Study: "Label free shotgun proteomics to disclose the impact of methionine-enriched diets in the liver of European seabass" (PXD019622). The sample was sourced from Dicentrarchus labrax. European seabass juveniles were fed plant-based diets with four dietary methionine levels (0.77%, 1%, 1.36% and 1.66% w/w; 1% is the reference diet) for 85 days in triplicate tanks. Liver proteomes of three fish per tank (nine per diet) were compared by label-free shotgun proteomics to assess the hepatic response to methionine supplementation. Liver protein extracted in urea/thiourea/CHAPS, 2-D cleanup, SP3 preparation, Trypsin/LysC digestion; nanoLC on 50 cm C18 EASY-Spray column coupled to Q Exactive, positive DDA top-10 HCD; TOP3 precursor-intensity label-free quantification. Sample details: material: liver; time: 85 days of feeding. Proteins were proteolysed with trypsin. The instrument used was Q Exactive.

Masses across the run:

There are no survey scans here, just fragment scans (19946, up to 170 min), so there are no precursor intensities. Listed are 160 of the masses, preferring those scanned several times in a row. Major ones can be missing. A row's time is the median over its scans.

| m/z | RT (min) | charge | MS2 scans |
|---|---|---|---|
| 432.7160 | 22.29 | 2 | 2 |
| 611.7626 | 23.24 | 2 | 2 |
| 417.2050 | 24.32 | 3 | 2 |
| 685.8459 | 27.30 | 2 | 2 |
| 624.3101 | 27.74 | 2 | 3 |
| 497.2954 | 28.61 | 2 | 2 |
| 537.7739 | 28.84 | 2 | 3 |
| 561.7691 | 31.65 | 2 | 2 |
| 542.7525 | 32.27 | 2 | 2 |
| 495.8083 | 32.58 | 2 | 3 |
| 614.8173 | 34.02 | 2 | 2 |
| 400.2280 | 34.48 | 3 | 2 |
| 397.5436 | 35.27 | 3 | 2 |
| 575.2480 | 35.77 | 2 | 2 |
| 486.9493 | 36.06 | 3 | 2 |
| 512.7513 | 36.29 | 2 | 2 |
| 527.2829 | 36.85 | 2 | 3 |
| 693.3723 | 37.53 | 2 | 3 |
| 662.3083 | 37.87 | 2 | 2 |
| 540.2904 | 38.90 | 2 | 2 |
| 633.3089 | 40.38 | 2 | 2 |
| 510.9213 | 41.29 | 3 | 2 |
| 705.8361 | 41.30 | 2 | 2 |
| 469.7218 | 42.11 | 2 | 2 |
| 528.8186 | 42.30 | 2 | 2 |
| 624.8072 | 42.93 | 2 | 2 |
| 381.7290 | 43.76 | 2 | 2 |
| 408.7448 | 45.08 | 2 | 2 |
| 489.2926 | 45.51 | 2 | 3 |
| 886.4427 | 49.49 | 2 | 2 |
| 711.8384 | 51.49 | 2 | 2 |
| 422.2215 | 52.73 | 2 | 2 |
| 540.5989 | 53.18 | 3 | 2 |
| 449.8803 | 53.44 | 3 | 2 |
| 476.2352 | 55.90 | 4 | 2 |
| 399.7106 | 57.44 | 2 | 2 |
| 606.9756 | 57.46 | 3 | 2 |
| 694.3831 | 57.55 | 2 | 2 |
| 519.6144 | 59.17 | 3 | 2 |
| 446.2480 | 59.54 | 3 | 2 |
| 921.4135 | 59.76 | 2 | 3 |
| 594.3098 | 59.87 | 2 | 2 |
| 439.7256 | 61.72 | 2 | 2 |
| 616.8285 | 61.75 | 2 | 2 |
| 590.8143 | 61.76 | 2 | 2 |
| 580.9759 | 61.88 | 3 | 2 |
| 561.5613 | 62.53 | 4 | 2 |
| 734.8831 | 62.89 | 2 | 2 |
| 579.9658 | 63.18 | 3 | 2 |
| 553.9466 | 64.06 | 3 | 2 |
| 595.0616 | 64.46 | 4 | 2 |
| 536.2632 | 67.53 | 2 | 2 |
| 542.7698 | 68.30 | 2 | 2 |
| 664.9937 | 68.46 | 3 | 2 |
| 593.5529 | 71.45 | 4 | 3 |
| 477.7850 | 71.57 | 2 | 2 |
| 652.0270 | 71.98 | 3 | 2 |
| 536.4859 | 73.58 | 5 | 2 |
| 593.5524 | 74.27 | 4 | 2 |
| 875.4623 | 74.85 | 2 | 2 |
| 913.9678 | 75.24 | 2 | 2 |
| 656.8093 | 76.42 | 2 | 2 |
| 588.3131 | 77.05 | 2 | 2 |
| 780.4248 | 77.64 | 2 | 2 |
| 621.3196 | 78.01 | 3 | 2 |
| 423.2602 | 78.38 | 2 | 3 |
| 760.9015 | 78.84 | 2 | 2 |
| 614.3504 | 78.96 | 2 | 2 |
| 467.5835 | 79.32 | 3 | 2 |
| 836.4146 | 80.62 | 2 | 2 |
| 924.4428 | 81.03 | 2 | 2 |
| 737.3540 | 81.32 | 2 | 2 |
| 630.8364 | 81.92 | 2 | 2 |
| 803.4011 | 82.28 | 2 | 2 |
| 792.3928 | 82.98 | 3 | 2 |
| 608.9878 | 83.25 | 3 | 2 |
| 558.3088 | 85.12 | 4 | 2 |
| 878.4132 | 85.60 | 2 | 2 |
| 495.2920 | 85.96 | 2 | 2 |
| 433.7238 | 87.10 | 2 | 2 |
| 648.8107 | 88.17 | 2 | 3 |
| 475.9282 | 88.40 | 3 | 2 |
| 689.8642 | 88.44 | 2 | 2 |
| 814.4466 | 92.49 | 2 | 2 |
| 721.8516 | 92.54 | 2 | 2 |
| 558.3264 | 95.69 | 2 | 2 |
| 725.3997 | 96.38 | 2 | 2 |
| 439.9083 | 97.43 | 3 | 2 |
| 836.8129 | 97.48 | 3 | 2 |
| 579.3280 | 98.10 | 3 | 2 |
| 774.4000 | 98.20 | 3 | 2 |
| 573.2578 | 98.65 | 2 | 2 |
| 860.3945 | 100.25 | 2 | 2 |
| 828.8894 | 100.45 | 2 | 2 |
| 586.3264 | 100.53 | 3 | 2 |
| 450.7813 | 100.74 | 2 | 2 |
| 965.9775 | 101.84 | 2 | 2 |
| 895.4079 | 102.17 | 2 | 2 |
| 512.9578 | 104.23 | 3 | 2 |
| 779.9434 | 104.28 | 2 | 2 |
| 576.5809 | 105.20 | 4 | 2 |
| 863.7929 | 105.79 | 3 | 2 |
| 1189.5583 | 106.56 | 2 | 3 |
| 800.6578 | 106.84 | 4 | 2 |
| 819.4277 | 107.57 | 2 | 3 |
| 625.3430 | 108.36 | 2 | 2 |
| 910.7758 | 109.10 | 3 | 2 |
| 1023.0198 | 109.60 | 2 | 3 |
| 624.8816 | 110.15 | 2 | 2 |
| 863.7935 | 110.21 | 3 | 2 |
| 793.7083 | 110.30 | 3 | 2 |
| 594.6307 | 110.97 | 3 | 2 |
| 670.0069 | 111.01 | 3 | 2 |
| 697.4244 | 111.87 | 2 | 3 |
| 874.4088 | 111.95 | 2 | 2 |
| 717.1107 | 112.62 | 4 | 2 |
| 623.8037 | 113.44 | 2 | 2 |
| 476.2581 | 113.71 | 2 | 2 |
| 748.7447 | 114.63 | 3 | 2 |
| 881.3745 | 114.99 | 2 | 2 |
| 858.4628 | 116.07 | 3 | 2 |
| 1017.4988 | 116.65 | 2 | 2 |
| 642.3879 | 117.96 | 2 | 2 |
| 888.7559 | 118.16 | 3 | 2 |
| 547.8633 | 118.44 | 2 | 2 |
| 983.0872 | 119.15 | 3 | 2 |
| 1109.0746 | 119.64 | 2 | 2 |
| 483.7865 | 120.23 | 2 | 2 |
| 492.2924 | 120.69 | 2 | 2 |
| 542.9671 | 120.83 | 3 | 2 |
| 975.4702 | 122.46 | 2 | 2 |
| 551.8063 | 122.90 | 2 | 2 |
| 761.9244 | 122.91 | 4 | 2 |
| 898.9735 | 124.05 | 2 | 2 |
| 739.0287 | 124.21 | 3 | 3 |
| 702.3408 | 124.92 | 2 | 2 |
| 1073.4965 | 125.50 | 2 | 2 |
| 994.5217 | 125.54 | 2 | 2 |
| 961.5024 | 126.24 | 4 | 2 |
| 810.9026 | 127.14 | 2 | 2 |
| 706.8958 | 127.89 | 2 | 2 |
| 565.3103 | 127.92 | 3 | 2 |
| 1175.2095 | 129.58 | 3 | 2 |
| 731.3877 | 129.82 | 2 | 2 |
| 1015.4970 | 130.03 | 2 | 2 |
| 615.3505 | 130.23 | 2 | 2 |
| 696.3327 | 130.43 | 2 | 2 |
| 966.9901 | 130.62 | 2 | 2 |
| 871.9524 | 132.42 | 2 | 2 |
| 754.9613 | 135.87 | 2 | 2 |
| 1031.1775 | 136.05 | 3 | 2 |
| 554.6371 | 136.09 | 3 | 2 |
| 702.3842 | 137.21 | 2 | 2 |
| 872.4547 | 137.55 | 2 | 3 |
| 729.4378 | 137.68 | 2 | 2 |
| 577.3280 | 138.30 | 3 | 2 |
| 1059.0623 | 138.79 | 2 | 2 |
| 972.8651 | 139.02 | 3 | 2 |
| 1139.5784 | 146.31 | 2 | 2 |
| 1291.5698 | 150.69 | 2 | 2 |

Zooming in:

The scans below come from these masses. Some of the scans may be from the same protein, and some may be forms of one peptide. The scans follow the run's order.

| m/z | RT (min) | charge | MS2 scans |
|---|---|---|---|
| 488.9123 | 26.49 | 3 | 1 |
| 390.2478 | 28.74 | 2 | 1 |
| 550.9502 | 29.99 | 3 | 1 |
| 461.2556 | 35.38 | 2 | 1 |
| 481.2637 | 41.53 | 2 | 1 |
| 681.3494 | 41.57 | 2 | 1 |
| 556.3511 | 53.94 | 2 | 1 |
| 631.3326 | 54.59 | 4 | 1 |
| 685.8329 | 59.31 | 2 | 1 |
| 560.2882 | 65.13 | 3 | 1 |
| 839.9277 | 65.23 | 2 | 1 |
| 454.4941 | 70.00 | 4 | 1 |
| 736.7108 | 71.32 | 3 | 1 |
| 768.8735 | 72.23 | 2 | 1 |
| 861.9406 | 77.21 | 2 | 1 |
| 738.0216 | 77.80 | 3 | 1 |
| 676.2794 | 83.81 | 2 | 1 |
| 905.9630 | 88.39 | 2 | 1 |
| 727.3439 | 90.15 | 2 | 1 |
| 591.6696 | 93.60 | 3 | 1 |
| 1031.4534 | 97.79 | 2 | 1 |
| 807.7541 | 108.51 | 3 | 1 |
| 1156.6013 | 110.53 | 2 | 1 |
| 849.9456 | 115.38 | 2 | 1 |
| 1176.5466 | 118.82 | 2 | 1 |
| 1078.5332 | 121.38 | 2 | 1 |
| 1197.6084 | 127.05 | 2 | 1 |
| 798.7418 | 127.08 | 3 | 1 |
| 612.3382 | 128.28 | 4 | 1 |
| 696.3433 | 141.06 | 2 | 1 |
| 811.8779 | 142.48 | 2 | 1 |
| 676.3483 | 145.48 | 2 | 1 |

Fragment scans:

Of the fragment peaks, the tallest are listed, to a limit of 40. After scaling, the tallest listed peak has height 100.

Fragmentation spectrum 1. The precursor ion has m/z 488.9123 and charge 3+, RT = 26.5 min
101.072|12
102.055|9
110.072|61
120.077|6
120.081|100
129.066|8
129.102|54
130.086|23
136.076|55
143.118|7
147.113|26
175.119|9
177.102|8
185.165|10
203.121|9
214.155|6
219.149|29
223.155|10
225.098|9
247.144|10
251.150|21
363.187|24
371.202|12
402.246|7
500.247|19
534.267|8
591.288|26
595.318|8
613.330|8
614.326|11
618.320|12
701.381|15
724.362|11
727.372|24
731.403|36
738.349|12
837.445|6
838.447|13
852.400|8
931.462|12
Peaks accounted for: y1 147.11, y3 363.19, y4 500.25, y5 613.33, y6 727.37, y8 931.46, b5 371.20, b6 534.27, b7 591.29, b8 738.35, b9 852.40, y1-18 129.10, y1-17 130.09, y5-18 595.32, b3-18^2 120.08, b5-18^2 177.10, int. GA-28 101.07, int. GA 129.07, int. LH-28 223.16, int. HS 225.10, int. LH 251.15, Imm-E 102.06, Imm-H 110.07, Imm-F 120.08, Imm-Y 136.08
Call: KGAGGYGFNLHSEK [99%]
Source protein: Na(+)/H(+) exchange regulatory cofactor NHE-RF (nherf1a, A0A8P4JZQ7)

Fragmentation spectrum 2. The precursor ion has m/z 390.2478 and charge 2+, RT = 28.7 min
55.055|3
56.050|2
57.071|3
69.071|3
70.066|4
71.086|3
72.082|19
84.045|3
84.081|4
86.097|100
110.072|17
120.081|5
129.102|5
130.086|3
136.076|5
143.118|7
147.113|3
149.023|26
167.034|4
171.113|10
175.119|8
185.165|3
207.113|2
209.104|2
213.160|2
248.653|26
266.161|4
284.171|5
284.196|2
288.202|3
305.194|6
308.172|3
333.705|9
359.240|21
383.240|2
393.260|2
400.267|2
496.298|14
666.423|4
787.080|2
Peaks accounted for: y1 175.12, y2 288.20, y3 359.24, y4 496.30, y4^2 248.65, y5^2 305.19, y6^2 333.71, b2 171.11, b3 284.20, a2 143.12, int. HA 209.10, int. GLH 308.17, Imm-L/I 86.10, Imm-H 110.07
Call: LGLHALR [98%]
Source protein: ADP-ribosylation factor (arf2b, A0A8P4G0C7)

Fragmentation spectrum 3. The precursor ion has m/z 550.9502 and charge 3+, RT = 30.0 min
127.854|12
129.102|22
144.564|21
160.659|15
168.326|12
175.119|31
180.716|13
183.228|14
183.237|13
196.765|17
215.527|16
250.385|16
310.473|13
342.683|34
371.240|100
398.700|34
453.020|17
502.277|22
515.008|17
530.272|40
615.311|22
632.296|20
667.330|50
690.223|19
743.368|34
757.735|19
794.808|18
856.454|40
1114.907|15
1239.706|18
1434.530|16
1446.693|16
Peaks accounted for: y1 175.12, y3 371.24, y5 615.31, y6 743.37, y7 856.45, b4 530.27, b5 667.33, b10-17^2 632.30, a4 502.28
Call: RFPEHQLQEDPVR [99%]
Source protein: Hypoxia up-regulated protein 1 (hyou1, A0A8C4DSY5)

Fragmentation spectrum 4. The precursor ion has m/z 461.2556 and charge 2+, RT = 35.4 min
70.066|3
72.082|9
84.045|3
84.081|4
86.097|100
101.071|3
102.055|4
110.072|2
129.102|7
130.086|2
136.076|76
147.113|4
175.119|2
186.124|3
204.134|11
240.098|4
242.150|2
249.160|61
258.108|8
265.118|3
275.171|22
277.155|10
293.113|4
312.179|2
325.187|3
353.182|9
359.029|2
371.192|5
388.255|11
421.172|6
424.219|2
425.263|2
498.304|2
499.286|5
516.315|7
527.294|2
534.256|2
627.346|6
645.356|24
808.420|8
Peaks accounted for: y1 147.11, y2 204.13, y3 275.17, y4 388.26, y5 516.32, y6 645.36, y7 808.42, b2 277.16, b4 534.26, y1-18 129.10, y1-17 130.09, y2-18 186.12, y5-17 499.29, y6-18 627.35, a2 249.16, int. EQ-18 240.10, int. QL 242.15, int. EQ 258.11, int. YE-28 265.12, int. YE 293.11, int. EQL-18 353.18, int. EQL 371.19, int. YEQ 421.17, Imm-E-18 84.05, Imm-K-17 84.08, Imm-L/I 86.10, Imm-Q 101.07, Imm-E 102.06, Imm-Y 136.08
Call: LYEQLAGK [99%]
Source protein: Phosphatidylethanolamine binding protein 1 (A0A8C4HJV6)

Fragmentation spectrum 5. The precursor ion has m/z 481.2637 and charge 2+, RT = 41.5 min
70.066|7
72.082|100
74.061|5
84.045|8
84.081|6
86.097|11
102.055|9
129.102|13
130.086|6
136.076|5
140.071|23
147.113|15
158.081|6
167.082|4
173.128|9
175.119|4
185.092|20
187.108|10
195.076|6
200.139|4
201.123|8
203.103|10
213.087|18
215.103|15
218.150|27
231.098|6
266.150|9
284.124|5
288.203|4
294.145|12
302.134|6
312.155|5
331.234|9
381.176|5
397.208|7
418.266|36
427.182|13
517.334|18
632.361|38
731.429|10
Peaks accounted for: y1 147.11, y2 218.15, y3 331.23, y4 418.27, y5 517.33, y6 632.36, y7 731.43, b2 231.10, y1-18 129.10, y1-17 130.09, y2-18 200.14, y2-17 201.12, b2-18 213.09, b3-18 312.16, b4-18 427.18, a1 102.06, a2 203.10, int. VS 187.11, int. VD 215.10, int. DVS-18 284.12, int. DVS 302.13, Imm-V 72.08, Imm-T 74.06, Imm-E-18 84.05, Imm-K-17 84.08, Imm-L/I 86.10
Call: ETVDVSLAK [99%]
Source protein: Annexin (ANXA11B, E6ZHH6)

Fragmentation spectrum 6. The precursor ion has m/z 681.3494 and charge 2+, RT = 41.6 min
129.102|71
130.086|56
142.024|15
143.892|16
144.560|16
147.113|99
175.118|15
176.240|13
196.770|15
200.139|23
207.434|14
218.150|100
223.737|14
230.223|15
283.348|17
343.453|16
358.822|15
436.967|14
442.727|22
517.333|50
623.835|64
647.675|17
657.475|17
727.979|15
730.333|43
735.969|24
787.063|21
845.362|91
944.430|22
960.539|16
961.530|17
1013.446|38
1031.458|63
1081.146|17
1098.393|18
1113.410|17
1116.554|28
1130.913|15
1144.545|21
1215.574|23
Compared with scan 5, this peptide measures about 400.17 Da heavier. The peaks in common include scan 5's y1, y2 and y5.
Peaks accounted for: y1 147.11, y2 218.15, y5 517.33, y11^2 623.84, b6 730.33, b7 845.36, b8 944.43, b9 1031.46, b10 1144.55, b11 1215.57, y1-18 129.10, y1-17 130.09, y2-18 200.14, b9-18 1013.45, a10 1116.55
Call: DERETVDVSLAK [99%]
Source protein: Annexin (ANXA11B, E6ZHH6)

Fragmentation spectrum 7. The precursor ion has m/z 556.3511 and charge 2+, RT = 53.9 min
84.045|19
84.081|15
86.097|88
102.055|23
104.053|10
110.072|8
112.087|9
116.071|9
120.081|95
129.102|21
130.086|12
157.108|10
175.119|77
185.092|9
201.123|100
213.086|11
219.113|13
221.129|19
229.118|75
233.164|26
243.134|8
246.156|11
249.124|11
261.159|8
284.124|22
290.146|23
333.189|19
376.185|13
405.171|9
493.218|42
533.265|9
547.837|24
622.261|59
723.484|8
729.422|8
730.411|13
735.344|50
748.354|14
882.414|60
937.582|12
Peaks accounted for: y1 175.12, y2 290.15, y6 729.42, b6 723.48, b8 937.58, y1-18 157.11, b4-17^2 233.16, parent-17^2 547.84, Imm-Q-17 84.05, Imm-L/I 86.10, Imm-R-17 112.09
Call: RLLVQIVDR [98%]
Source protein: K Homology domain-containing protein (LOC127365047, A0A8P4K8F4)

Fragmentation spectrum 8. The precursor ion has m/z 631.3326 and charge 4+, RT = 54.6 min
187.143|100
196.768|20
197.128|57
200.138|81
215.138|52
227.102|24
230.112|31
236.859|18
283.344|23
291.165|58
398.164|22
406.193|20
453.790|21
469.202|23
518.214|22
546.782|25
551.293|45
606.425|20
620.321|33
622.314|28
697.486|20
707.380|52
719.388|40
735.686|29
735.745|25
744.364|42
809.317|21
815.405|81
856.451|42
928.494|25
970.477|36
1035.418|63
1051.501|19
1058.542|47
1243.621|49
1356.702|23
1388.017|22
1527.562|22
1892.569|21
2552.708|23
Peaks accounted for: y3 291.17, y4 406.19, y6 620.32, y7 719.39, y8 856.45, y10 1058.54, y12 1243.62, y12^2 622.31, y13 1356.70, b2 215.14, b2-18 197.13, a2 187.14, int. TAG 230.11, int. PGQD 398.16, int. PGQDA 469.20
Call: LTAGLKPGQDANLGQTTHVTLDGSK [90%]
Source protein: Trafficking protein particle complex subunit 11 (A0A8C4DLA9)

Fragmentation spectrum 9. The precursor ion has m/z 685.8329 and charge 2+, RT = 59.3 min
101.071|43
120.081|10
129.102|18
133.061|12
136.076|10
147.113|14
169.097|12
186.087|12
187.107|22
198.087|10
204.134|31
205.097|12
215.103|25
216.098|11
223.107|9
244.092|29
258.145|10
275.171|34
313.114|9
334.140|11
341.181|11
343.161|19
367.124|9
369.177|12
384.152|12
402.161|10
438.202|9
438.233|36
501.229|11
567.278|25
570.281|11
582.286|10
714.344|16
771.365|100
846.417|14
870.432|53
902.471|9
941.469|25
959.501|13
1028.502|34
Peaks accounted for: y1 147.11, y2 204.13, y3 275.17, y4 438.23, y5 567.28, y6 714.34, y7 771.37, y8 870.43, y9 941.47, y10 1028.50, b2 215.10, b3 343.16, b5 501.23, y1-18 129.10, y3-17 258.15, b6-18 582.29, a2 187.11, int. QS-18 198.09, int. GF 205.10, int. QS 216.10, int. DQ 244.09, int. GFE 334.14, int. DQSA 402.16, Imm-Q 101.07, Imm-F 120.08, Imm-Y 136.08
Call: VDQSAVGFEYAGK [99%]
Source protein: SH3 domain-containing protein (LOC127351335, A0A8C4H0P8)

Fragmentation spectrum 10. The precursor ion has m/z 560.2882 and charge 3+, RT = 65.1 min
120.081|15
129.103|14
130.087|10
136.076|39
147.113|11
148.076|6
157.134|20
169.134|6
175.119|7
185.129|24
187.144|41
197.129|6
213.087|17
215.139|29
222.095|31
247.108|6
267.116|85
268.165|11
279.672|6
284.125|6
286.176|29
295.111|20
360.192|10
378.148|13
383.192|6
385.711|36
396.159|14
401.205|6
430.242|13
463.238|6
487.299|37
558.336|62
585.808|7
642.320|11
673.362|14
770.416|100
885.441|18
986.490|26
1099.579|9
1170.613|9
Peaks accounted for: y1 147.11, y4 487.30, y5 558.34, y5^2 279.67, y6 673.36, y7 770.42, y7^2 385.71, y8 885.44, y9 986.49, y10 1099.58, y11 1170.61, y11^2 585.81, b2 295.11, b3 396.16, y1-18 129.10, y1-17 130.09, b3-18 378.15, a2 267.12, int. LA-28 157.13, int. LA 185.13, int. TL-28 187.14, int. TL-18 197.13, int. DP 213.09, int. TL 215.14, int. TLA-18 268.17, int. PDA 284.13, int. TLA 286.18, int. ALTD 401.21, Imm-Y 136.08
Call: MYTLALTDPDAPSRK [99%]
Source protein: Phosphatidylethanolamine binding protein 1 (A0A8C4HJV6)

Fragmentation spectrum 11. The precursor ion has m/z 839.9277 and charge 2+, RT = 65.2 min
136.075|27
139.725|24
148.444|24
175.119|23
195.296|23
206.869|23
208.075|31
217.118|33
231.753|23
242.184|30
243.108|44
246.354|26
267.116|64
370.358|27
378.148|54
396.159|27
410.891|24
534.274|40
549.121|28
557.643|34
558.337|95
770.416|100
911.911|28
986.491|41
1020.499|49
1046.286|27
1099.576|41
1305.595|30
The same neutral mass as scan 10, in a different charge state and at about the same time. The peaks in common include scan 10's b3, y5, y7, y9 and y10.
Peaks accounted for: y5 558.34, y7 770.42, y9 986.49, y10 1099.58, b3 396.16, b3-18 378.15, a2 267.12, Imm-Y 136.08
Call: MYTLALTDPDAPSRK [90%]
Source protein: Phosphatidylethanolamine binding protein 1 (A0A8C4HJV6)

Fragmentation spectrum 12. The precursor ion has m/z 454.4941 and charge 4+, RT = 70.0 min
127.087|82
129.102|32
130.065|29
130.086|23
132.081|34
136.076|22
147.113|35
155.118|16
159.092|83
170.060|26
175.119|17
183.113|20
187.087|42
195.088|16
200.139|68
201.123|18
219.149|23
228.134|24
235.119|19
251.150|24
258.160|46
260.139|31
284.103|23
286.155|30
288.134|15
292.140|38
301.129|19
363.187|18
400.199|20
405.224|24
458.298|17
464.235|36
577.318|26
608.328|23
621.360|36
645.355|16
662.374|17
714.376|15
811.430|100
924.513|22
Peaks accounted for: y1 147.11, y3 363.19, y4 464.24, y5 577.32, y6 714.38, y7 811.43, y8 924.51, y11^2 608.33, b2 286.16, b3 400.20, y1-18 129.10, y1-17 130.09, a2 258.16, int. PGH 292.14, int. PGHL 405.22, Imm-W 159.09
Call: VWNLSPGHLPHITSEK [99%]
Source protein: glycerol kinase (LOC127366199, A0A8C4HTV9)

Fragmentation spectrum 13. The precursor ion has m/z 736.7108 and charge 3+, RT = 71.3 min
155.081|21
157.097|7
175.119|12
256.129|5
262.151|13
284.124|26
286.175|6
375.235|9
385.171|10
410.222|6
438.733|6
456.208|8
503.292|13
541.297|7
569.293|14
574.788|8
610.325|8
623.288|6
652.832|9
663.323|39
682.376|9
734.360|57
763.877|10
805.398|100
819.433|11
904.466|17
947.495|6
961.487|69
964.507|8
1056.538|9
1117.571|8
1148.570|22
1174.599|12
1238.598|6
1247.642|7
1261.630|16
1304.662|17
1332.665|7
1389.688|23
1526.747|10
Peaks accounted for: no ion series assigned
Call: unknown

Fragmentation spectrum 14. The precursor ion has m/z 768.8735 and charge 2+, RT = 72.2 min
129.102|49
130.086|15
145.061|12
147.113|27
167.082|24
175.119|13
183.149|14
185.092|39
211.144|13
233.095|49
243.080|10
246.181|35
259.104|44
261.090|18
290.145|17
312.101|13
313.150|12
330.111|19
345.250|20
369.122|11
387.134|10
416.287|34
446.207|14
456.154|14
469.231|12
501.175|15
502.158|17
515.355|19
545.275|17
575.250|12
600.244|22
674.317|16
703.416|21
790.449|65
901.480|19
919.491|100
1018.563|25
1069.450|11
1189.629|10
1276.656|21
Peaks accounted for: y1 147.11, y2 246.18, y3 345.25, y4 416.29, y5 515.36, y7 703.42, y8 790.45, y9 919.49, y10 1018.56, y12 1189.63, y13 1276.66, b2 261.09, y1-18 129.10, y1-17 130.09, y9-18 901.48, b2-18 243.08, b3-18 330.11, b4-18 387.13, b5-18 501.18, b5-17 502.16, b6-18 600.24, a2 233.10, int. SG 145.06, int. SGN 259.10
Call: EMSGNVESGMVAVVK [99%]
Source protein: Annexin (ANXA11B, E6ZHH6)

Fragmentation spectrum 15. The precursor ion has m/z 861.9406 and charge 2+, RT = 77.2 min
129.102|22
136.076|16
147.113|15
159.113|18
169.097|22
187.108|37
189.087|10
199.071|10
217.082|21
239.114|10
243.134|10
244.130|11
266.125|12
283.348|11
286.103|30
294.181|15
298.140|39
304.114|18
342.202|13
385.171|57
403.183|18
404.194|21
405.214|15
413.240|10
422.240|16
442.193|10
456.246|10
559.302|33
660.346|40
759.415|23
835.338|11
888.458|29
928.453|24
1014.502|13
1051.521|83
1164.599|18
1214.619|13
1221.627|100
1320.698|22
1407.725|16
Peaks accounted for: y1 147.11, y2 294.18, y3 422.24, y4 559.30, y5 660.35, y6 759.42, y7 888.46, y8 1051.52, y10 1221.63, y11 1320.70, y12 1407.73, b2 187.11, b4 403.18, y1-18 129.10, y3-17 405.21, b2-18 169.10, b3-18 298.14, b4-18 385.17, a2 159.11, int. SE-28 189.09, int. SE-18 199.07, int. SE 217.08, int. TH 239.11, int. SVG 244.13, int. HQ 266.13, int. SES-18 286.10, int. SES 304.11, Imm-Y 136.08
Call: VSESVGIYEVTHQFK [99%]
Source protein: CXXC motif containing zinc binding protein (A0A8P4KI11)

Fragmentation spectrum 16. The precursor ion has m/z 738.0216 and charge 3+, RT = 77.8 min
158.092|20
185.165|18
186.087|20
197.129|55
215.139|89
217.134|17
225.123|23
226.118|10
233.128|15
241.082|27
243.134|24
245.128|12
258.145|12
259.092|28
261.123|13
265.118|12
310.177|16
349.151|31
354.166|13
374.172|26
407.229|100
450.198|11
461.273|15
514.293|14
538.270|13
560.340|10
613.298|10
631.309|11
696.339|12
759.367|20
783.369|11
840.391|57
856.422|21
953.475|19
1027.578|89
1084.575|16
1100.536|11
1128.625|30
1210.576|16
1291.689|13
Peaks accounted for: y2 310.18, y3 407.23, y4 538.27, y6 696.34, y7 783.37, y8 840.39, y9 953.48, y11 1210.58, y15^2 856.42, b2 243.13, y4-17^2 261.12, b2-18 225.12, b3-18 354.17, a2 215.14, int. PF-28 217.13, int. EE-18 241.08, int. PF 245.13, int. EK 258.15, int. EE 259.09, int. EPF 374.17, int. PFEKE 631.31, int. PFEKEQ 759.37
Call: EIEEPFEKEQIGSSAMPYK [99%]
Source protein: Adenylosuccinate lyase (adsl, A0A8P4KE20)
Likely co-fragmented peptide: NAYTPQEIVGGISK, 2+, precursor 738.89. Ions: b2 186.09, b3 349.15, b4 450.20, y5 461.27, y6 560.34, y10 1027.58, y11 1128.63, y12 1291.69

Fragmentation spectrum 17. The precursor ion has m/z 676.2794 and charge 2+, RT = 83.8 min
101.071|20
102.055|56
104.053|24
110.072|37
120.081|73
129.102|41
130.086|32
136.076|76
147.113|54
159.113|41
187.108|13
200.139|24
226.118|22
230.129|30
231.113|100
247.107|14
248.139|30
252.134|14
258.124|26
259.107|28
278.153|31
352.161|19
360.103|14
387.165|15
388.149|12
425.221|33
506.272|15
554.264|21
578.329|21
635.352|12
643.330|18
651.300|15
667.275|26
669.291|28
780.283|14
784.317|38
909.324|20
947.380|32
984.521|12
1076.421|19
Peaks accounted for: no ion series assigned
Call: no confident match

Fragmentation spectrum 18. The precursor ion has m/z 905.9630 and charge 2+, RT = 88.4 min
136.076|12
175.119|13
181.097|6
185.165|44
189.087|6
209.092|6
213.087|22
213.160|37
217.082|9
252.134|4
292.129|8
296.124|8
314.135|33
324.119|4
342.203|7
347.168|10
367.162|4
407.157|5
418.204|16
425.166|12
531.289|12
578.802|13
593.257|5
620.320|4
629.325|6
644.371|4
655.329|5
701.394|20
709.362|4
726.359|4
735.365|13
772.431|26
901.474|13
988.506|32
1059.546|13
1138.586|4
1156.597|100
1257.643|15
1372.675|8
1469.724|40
Peaks accounted for: y1 175.12, y3 347.17, y4 418.20, y5 531.29, y6 644.37, y7 701.39, y8 772.43, y9 901.47, y10 988.51, y11 1059.55, y12 1156.60, y12^2 578.80, y13 1257.64, y13^2 629.33, y14 1372.68, y15 1469.72, y15^2 735.37, b2 213.16, b3 342.20, b6 655.33, y12-18 1138.59, y13-18^2 620.32, y15-18^2 726.36, a2 185.17, int. DT-28 189.09, int. PD 213.09, int. DT 217.08, int. PDT-18 296.12, int. PDT 314.14
Call: LVEPDTPASEAGLLAGDR [99%]
Source protein: Na(+)/H(+) exchange regulatory cofactor NHE-RF (nherf1a, A0A8P4JZQ7)

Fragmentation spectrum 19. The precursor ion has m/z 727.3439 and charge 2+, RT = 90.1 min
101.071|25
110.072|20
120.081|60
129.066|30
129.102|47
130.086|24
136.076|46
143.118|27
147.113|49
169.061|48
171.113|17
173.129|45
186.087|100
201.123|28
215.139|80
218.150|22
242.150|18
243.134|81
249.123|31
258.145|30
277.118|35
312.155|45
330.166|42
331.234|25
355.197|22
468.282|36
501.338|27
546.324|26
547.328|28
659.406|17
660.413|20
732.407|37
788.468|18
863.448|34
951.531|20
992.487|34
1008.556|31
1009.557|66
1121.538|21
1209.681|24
Peaks accounted for: y1 147.11, y2 218.15, y3 331.23, y5 501.34, y7 732.41, y8 863.45, y9 992.49, y10 1121.54, b2 186.09, y1-18 129.10, y1-17 130.09, y2-17 201.12, b2-17 169.06, int. AGL 242.15, Imm-Q 101.07, Imm-F 120.08
Call: GQFEEMC[Carbamidomethyl]AGLLAK [99%]
Source protein: Heat shock protein 4a (hspa4a, A0A8C4EHN0)

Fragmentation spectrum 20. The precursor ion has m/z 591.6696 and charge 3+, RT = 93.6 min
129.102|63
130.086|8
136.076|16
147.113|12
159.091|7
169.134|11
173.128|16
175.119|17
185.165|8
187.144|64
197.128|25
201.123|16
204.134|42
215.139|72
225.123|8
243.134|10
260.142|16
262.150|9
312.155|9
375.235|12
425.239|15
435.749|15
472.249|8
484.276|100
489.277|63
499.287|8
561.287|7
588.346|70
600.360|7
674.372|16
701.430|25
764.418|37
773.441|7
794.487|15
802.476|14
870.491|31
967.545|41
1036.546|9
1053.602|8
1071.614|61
Peaks accounted for: y1 175.12, y2 262.15, y3 375.24, y4 489.28, y5 588.35, y6 701.43, y7 802.48, y10 1071.61, y11^2 600.36, b2 243.13, y4-17 472.25, y10-18 1053.60, b2-18 225.12, b3-18 312.16, b4-18 425.24, a2 215.14, int. LS-28 173.13, int. LS 201.12, int. MK 260.14, int. PTATL 484.28
Call: ELSLMKPTATLVNISR [99%]
Source protein: Glyoxylate reductase/hydroxypyruvate reductase (zgc:136493, A0A8C4DKH2)
Likely co-fragmented peptide: TLPPVLELDGK, 2+, precursor 591.34. Ions: y1 147.11, y2 204.13, y5 561.29, y6 674.37, y7 773.44, y8 870.49, y9 967.55

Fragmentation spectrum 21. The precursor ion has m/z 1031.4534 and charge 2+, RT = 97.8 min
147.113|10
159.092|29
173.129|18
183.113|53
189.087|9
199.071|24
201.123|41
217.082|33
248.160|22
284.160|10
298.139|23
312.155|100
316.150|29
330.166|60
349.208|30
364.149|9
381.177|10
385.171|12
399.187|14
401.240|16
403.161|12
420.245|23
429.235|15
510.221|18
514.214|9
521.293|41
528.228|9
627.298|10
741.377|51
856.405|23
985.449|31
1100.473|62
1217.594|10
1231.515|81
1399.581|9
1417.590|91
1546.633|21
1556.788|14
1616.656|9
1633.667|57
Peaks accounted for: y1 147.11, y2 248.16, y3 349.21, y4 420.25, y5 521.29, y7 741.38, y8 856.41, y9 985.45, y10 1100.47, y11 1231.52, y12 1417.59, y13 1546.63, y14 1633.67, b2 201.12, b3 330.17, b4 429.24, y12-18 1399.58, y14-17 1616.66, b2-18 183.11, b3-18 312.16, b6-18 627.30, a2 173.13, a4 401.24, int. SE-28 189.09, int. SE-18 199.07, int. SE 217.08, int. SEV-18 298.14, int. SEV 316.15, int. SEW 403.16, Imm-W 159.09
Call: LSEVSEWMDEDGYTATTK [99%]
Source protein: Hypoxia up-regulated protein 1 (hyou1, A0A8C4DSY5)

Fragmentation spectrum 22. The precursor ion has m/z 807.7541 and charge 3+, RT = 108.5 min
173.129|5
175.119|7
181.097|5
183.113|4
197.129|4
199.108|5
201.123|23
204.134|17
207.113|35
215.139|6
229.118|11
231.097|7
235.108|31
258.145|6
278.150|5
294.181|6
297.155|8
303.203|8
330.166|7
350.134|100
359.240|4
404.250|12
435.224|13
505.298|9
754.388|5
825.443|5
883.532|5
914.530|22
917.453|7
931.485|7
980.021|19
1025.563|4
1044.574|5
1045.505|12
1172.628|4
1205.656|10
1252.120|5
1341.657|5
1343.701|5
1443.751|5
Peaks accounted for: y2 204.13, y3 303.20, y4 404.25, y5 505.30, y9 914.53, y11 1205.66, y13 1443.75, y17^2 931.49, y18^2 980.02, b2 235.11, b3 350.13, y10-17 1025.56, a2 207.11, int. TV-28 173.13, int. PT-18 181.10, int. TV-18 183.11, int. TL-18 197.13, int. PT 199.11, int. TV 201.12, int. TL 215.14, int. DL 229.12, int. TVG 258.15, int. QPA 297.16
Call: YADLPTLGFTHYQPAQLTTVGK [99%]
Source protein: Adenylosuccinate lyase (adsl, A0A8P4KE20)

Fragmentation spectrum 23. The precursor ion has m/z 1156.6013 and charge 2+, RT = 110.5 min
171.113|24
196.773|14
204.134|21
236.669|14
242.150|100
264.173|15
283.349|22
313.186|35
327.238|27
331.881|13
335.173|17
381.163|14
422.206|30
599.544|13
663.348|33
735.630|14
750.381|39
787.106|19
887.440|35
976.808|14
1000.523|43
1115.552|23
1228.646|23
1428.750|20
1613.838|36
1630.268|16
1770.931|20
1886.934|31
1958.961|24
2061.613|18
Peaks accounted for: y2 204.13, y3 335.17, y4 422.21, y7 663.35, y8 750.38, y9 887.44, y10 1000.52, y11 1115.55, y14 1428.75, y17 1613.84, y20 1886.93, b2 171.11, b3 242.15, int. ALAG 313.19
Call: GLALAGSEGGASILDLHSGALSMGK [98%]
Source protein: 2-oxoglutarate and iron dependent oxygenase domain containing 3 (ogfod3, E6ZGI8)

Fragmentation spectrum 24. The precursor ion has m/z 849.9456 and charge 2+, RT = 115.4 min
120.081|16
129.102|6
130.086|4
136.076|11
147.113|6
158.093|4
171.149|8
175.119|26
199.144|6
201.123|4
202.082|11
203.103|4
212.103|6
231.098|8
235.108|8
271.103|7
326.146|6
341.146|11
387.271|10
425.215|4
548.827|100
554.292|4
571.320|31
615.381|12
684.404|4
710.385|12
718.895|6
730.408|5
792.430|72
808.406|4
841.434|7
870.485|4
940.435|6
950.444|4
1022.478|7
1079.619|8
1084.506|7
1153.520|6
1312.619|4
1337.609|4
Peaks accounted for: y1 175.12, y3 387.27, y5 615.38, y6 730.41, y9^2 548.83, y13^2 718.90, y14^2 792.43, b10 1084.51, b12 1312.62, y1-17 158.09, y9-17 1079.62, y13-17^2 710.39, a2 235.11, parent-17^2 841.43, int. PGAD 341.15, Imm-F 120.08
Call: DFPGADPLRDVEVLR [99%]
Source protein: Annexin (ANXA11B, E6ZHH6)
Likely co-fragmented peptide: NSSYFVEWIPNNVK, 2+, precursor 848.92. Ions: y1 147.11, b2 202.08, y5 571.32, y6 684.40, y7 870.49, b11 1337.61

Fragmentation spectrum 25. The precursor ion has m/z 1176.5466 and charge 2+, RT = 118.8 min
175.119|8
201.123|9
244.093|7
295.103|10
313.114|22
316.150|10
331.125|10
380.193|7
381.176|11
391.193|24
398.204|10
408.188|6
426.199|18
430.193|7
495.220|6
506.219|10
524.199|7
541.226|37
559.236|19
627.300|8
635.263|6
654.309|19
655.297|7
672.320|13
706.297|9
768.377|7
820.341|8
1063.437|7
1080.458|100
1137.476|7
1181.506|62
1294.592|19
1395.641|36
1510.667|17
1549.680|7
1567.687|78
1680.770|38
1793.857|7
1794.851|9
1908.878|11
Peaks accounted for: y1 175.12, y3 391.19, y4 506.22, y5 635.26, y6 706.30, y7 820.34, y9 1080.46, y10 1181.51, y11 1294.59, y12 1395.64, y13 1510.67, y14 1567.69, y15 1680.77, y16 1793.86, y17 1908.88, b2 244.09, b3 331.13, b5 559.24, b6 672.32, y9-17 1063.44, y14-18 1549.68, b3-18 313.11, b4-18 426.20, b5-18 541.23, b6-18 654.31, b6-17 655.30, b7-17 768.38, int. SI 201.12, int. SID 316.15, int. NSID 430.19, y16 M+1 1794.85
Call: ENSIDILGDTITPYNAEDSER [99%]
Source protein: CXXC motif containing zinc binding protein (A0A8P4KI11)

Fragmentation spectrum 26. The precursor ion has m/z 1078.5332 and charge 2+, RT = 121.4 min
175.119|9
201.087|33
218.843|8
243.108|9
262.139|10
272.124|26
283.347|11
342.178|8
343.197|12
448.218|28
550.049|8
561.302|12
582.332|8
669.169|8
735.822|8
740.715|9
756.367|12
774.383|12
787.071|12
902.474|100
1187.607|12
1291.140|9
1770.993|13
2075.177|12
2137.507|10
Peaks accounted for: y2 262.14, y3 448.22, y4 561.30, y7 902.47, y10 1187.61, b2 201.09, b3 272.12, int. PPF 342.18, int. PPFIWD 756.37
Call: AEAVNGPTTQDGLPPFIWDK [90%]
Source protein: Phospholipase B-like (plbd1a, A0A8C4EM23)

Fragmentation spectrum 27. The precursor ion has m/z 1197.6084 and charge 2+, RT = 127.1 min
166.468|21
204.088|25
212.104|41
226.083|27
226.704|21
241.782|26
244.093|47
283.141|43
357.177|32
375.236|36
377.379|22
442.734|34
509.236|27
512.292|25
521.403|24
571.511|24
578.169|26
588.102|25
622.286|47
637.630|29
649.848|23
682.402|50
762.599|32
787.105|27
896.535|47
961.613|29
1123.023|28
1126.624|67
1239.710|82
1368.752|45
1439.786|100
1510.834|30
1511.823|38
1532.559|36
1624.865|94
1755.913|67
Peaks accounted for: y3 375.24, y4 512.29, y6 682.40, y8 896.54, y10 1126.62, y11 1239.71, y12 1368.75, y13 1439.79, y14 1510.83, y15 1624.87, y16 1755.91, b2 244.09, b3 357.18, b2-18 226.08, b6-17 622.29, int. PN 212.10, int. PNA 283.14
Call: QDLPNAMNAAELTETLGLHSLR [99%]
Source protein: a variant or close relative of ADP-ribosylation factor (arf2b, A0A8P4G0C7)

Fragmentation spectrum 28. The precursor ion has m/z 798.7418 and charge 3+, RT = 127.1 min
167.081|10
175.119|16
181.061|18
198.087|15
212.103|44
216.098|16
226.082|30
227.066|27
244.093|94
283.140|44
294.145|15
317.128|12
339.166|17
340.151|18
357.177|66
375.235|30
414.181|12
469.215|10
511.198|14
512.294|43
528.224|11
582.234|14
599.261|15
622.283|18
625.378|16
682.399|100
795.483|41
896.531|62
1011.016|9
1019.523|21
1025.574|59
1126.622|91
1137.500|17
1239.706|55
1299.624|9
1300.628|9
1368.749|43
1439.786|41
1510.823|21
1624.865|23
The same neutral mass as scan 27, at another charge and at about the same time. Shared peaks include that scan's y6, y8, y10, y11, y12, y13, y14 and y15.
Peaks accounted for: y1 175.12, y3 375.24, y4 512.29, y5 625.38, y6 682.40, y7 795.48, y8 896.53, y9 1025.57, y10 1126.62, y11 1239.71, y12 1368.75, y13 1439.79, y14 1510.82, y15 1624.87, y19^2 1019.52, b2 244.09, b3 357.18, y19-17^2 1011.02, b2-18 226.08, b2-17 227.07, b3-18 339.17, b3-17 340.15, b6-17 622.28, b11-18 1137.50, a2 216.10, int. PN 212.10, int. PNA 283.14, int. NAM 317.13, int. PNAM 414.18, int. PNAMN 528.22, int. PNAMNA 599.26
Call: QDLPNAMNAAELTETLGLHSLR [99%]
Source protein: a variant or close relative of ADP-ribosylation factor (arf2b, A0A8P4G0C7)

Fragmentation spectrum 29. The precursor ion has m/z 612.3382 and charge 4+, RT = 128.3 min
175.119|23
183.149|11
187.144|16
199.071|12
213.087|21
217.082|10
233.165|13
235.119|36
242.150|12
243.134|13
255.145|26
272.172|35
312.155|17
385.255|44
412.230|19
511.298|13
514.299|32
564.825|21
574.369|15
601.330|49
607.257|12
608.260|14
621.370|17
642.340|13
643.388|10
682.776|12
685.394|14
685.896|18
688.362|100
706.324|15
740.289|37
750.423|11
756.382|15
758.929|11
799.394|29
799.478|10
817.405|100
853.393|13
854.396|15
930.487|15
Peaks accounted for: y1 175.12, y2 272.17, y3 385.26, y4 514.30, y5 601.33, y6 688.36, y7 817.41, y8 930.49, b2 235.12, b5 574.37, b10^2 564.83, b11^2 621.37, b12^2 685.39, b13^2 758.93, y2-17 255.15, y7-18 799.39, b7-18 799.48, b13-17^2 750.42, int. ES-18 199.07, int. DP 213.09, int. ES 217.08, int. LQ 242.15, int. LE 243.13, int. PDV 312.16, b12^2 M+1 685.90
Call: HPILLKDPDVLQFLESSELPR [99%]
Source protein: Sorting nexin-2 (snx2, A0A8C4H7C0)

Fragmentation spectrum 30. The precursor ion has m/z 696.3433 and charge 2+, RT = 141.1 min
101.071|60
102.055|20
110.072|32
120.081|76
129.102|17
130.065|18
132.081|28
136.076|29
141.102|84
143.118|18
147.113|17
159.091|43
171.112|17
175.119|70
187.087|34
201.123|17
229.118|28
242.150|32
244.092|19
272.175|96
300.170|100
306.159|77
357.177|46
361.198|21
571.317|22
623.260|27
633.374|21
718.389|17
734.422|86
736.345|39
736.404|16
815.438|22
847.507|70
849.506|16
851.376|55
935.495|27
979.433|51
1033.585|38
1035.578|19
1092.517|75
Peaks accounted for: y1 175.12, y2 306.16, y5 623.26, y6 736.35, y7 851.38, y8 979.43, y9 1092.52, b2 300.17, a2 272.18, int. LQD 357.18, Imm-Q 101.07, Imm-W 159.09
Call: LWLQDLAMDMR [99%]
Source protein: Adenylosuccinate lyase (adsl, A0A8P4KE20)

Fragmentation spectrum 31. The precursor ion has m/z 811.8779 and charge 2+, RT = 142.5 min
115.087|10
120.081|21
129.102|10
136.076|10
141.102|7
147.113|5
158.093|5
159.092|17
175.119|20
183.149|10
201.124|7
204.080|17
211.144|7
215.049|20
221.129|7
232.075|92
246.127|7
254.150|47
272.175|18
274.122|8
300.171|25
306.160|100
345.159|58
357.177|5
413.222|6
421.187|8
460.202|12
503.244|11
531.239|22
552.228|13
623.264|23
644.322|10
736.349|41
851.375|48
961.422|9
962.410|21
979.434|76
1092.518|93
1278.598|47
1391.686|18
Compared with scan 30, the neutral mass is about 231.07 Da heavier. The peaks in common include that scan's y1, y2, y5, y6, y7, y8 and y9. Moved by the same mass: that scan's b2 to 531.24 (b4 here).
Peaks accounted for: y1 175.12, y2 306.16, y3 421.19, y4 552.23, y5 623.26, y6 736.35, y7 851.38, y8 979.43, y9 1092.52, y10 1278.60, y11 1391.69, b2 232.08, b3 345.16, b4 531.24, b5 644.32, y1-17 158.09, y8-18 961.42, y8-17 962.41, a2 204.08, a4 503.24, int. C[Carbamidomethyl]L-28 246.13, int. LW-28 272.18, int. C[Carbamidomethyl]L 274.12, int. LW 300.17, int. LQD 357.18, int. C[Carbamidomethyl]LW 460.20, Imm-W 159.09
Call: AC[Carbamidomethyl]LWLQDLAMDMR [99%]
Source protein: Adenylosuccinate lyase (adsl, A0A8P4KE20)

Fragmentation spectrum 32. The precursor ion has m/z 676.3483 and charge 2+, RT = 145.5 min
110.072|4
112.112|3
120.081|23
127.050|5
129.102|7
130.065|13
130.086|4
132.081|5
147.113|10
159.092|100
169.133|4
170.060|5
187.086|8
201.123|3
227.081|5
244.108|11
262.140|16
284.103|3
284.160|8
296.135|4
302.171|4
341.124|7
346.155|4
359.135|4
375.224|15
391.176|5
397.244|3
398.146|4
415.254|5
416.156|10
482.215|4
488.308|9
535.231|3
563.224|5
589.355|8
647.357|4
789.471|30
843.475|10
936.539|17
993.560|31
Peaks accounted for: y1 147.11, y2 262.14, y3 375.22, y4 488.31, y5 589.36, y7 789.47, y8 936.54, y9 993.56, b3 359.14, b4 416.16, b5 563.22, y1-18 129.10, y1-17 130.09, b3-18 341.12, b4-18 398.15, a5 535.23, int. LS 201.12, int. WG 244.11, int. LST-18 284.16, int. LST 302.17, int. WGF 391.18, int. LSTL 415.25, Imm-F 120.08, Imm-W 159.09
Call: GDWGFLSTLLDK [99%]
Source protein: Gap junction protein (gja13.1, A0A8P4K7S1)

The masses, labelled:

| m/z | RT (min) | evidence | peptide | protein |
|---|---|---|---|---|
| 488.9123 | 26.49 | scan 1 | KGAGGYGFNLHSEK | nherf1a |
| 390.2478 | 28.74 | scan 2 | LGLHALR | arf2b |
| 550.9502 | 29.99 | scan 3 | RFPEHQLQEDPVR | hyou1 |
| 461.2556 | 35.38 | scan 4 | LYEQLAGK | Phosphatidylethanolamine binding protein 1 (A0A8C4HJV6) |
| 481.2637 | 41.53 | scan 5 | ETVDVSLAK | ANXA11B |
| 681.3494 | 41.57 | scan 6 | DERETVDVSLAK | ANXA11B |
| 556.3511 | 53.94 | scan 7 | RLLVQIVDR | K Homology domain-containing protein (A0A8P4K8F4) |
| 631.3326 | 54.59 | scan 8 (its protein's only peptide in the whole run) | LTAGLKPGQDANLGQTTHVTLDGSK | Trafficking protein particle complex subunit 11 (A0A8C4DLA9) (rests on one peptide) |
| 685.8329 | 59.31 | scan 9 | VDQSAVGFEYAGK | SH3 domain-containing protein (A0A8C4H0P8) |
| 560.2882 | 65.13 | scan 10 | MYTLALTDPDAPSRK | Phosphatidylethanolamine binding protein 1 (A0A8C4HJV6) |
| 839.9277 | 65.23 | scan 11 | MYTLALTDPDAPSRK | Phosphatidylethanolamine binding protein 1 (A0A8C4HJV6) |
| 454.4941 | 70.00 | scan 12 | VWNLSPGHLPHITSEK | glycerol kinase (A0A8C4HTV9) |
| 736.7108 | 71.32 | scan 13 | no label | - |
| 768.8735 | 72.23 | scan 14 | EMSGNVESGMVAVVK | ANXA11B |
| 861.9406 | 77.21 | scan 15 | VSESVGIYEVTHQFK | CXXC motif containing zinc binding protein (A0A8P4KI11) |
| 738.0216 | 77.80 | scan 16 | EIEEPFEKEQIGSSAMPYK | adsl |
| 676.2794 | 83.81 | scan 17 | no label | - |
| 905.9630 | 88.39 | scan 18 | LVEPDTPASEAGLLAGDR | nherf1a |
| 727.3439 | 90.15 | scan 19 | GQFEEMC[Carbamidomethyl]AGLLAK | hspa4a |
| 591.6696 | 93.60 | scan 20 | ELSLMKPTATLVNISR | Glyoxylate reductase/hydroxypyruvate reductase (A0A8C4DKH2) |
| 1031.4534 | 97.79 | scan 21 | LSEVSEWMDEDGYTATTK | hyou1 |
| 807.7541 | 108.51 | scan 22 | YADLPTLGFTHYQPAQLTTVGK | adsl |
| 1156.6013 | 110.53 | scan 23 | GLALAGSEGGASILDLHSGALSMGK | ogfod3 |
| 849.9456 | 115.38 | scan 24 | DFPGADPLRDVEVLR | ANXA11B |
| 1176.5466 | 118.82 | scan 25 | ENSIDILGDTITPYNAEDSER | CXXC motif containing zinc binding protein (A0A8P4KI11) |
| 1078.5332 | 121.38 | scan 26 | AEAVNGPTTQDGLPPFIWDK | plbd1a |
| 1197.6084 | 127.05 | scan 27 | QDLPNAMNAAELTETLGLHSLR | a variant or close relative of arf2b |
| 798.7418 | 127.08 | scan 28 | QDLPNAMNAAELTETLGLHSLR | a variant or close relative of arf2b |
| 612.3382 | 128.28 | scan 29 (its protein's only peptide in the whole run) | HPILLKDPDVLQFLESSELPR | snx2 (rests on one peptide) |
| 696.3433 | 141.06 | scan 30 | LWLQDLAMDMR | adsl |
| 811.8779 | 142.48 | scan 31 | AC[Carbamidomethyl]LWLQDLAMDMR | adsl |
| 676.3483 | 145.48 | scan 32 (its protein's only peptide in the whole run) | GDWGFLSTLLDK | gja13.1 (rests on one peptide) |

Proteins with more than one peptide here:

- Scans 1 and 18: 2 peptides of Na(+)/H(+) exchange regulatory cofactor NHE-RF (nherf1a, A0A8P4JZQ7). These scans cover residues 35-52 and 172-185 of its 365 residues.
- Scans 2, 27 and 28: 2 peptides of ADP-ribosylation factor (arf2b, A0A8P4G0C7) or of its close relatives.
- Scans 3 and 21: 2 peptides of Hypoxia up-regulated protein 1 (hyou1, A0A8C4DSY5). These scans cover residues 112-124 and 757-774 of its 986 residues.
- Scans 4, 10 and 11: 2 peptides of Phosphatidylethanolamine binding protein 1 (A0A8C4HJV6). These scans cover residues 63-77 and 181-188 of its 188 residues.
- Scans 5, 6, 14 and 24: 4 peptides of Annexin (ANXA11B, E6ZHH6). These scans cover residues 195-209, 346-357 and 412-426 of its 504 residues.
- Scans 15 and 25: 2 peptides of CXXC motif containing zinc binding protein (A0A8P4KI11). These scans cover residues 67-87 and 138-152 of its 154 residues.
- Scans 16, 22, 30 and 31: 4 peptides of Adenylosuccinate lyase (adsl, A0A8P4KE20). These scans cover residues 174-195, 197-209 and 302-320 of its 509 residues.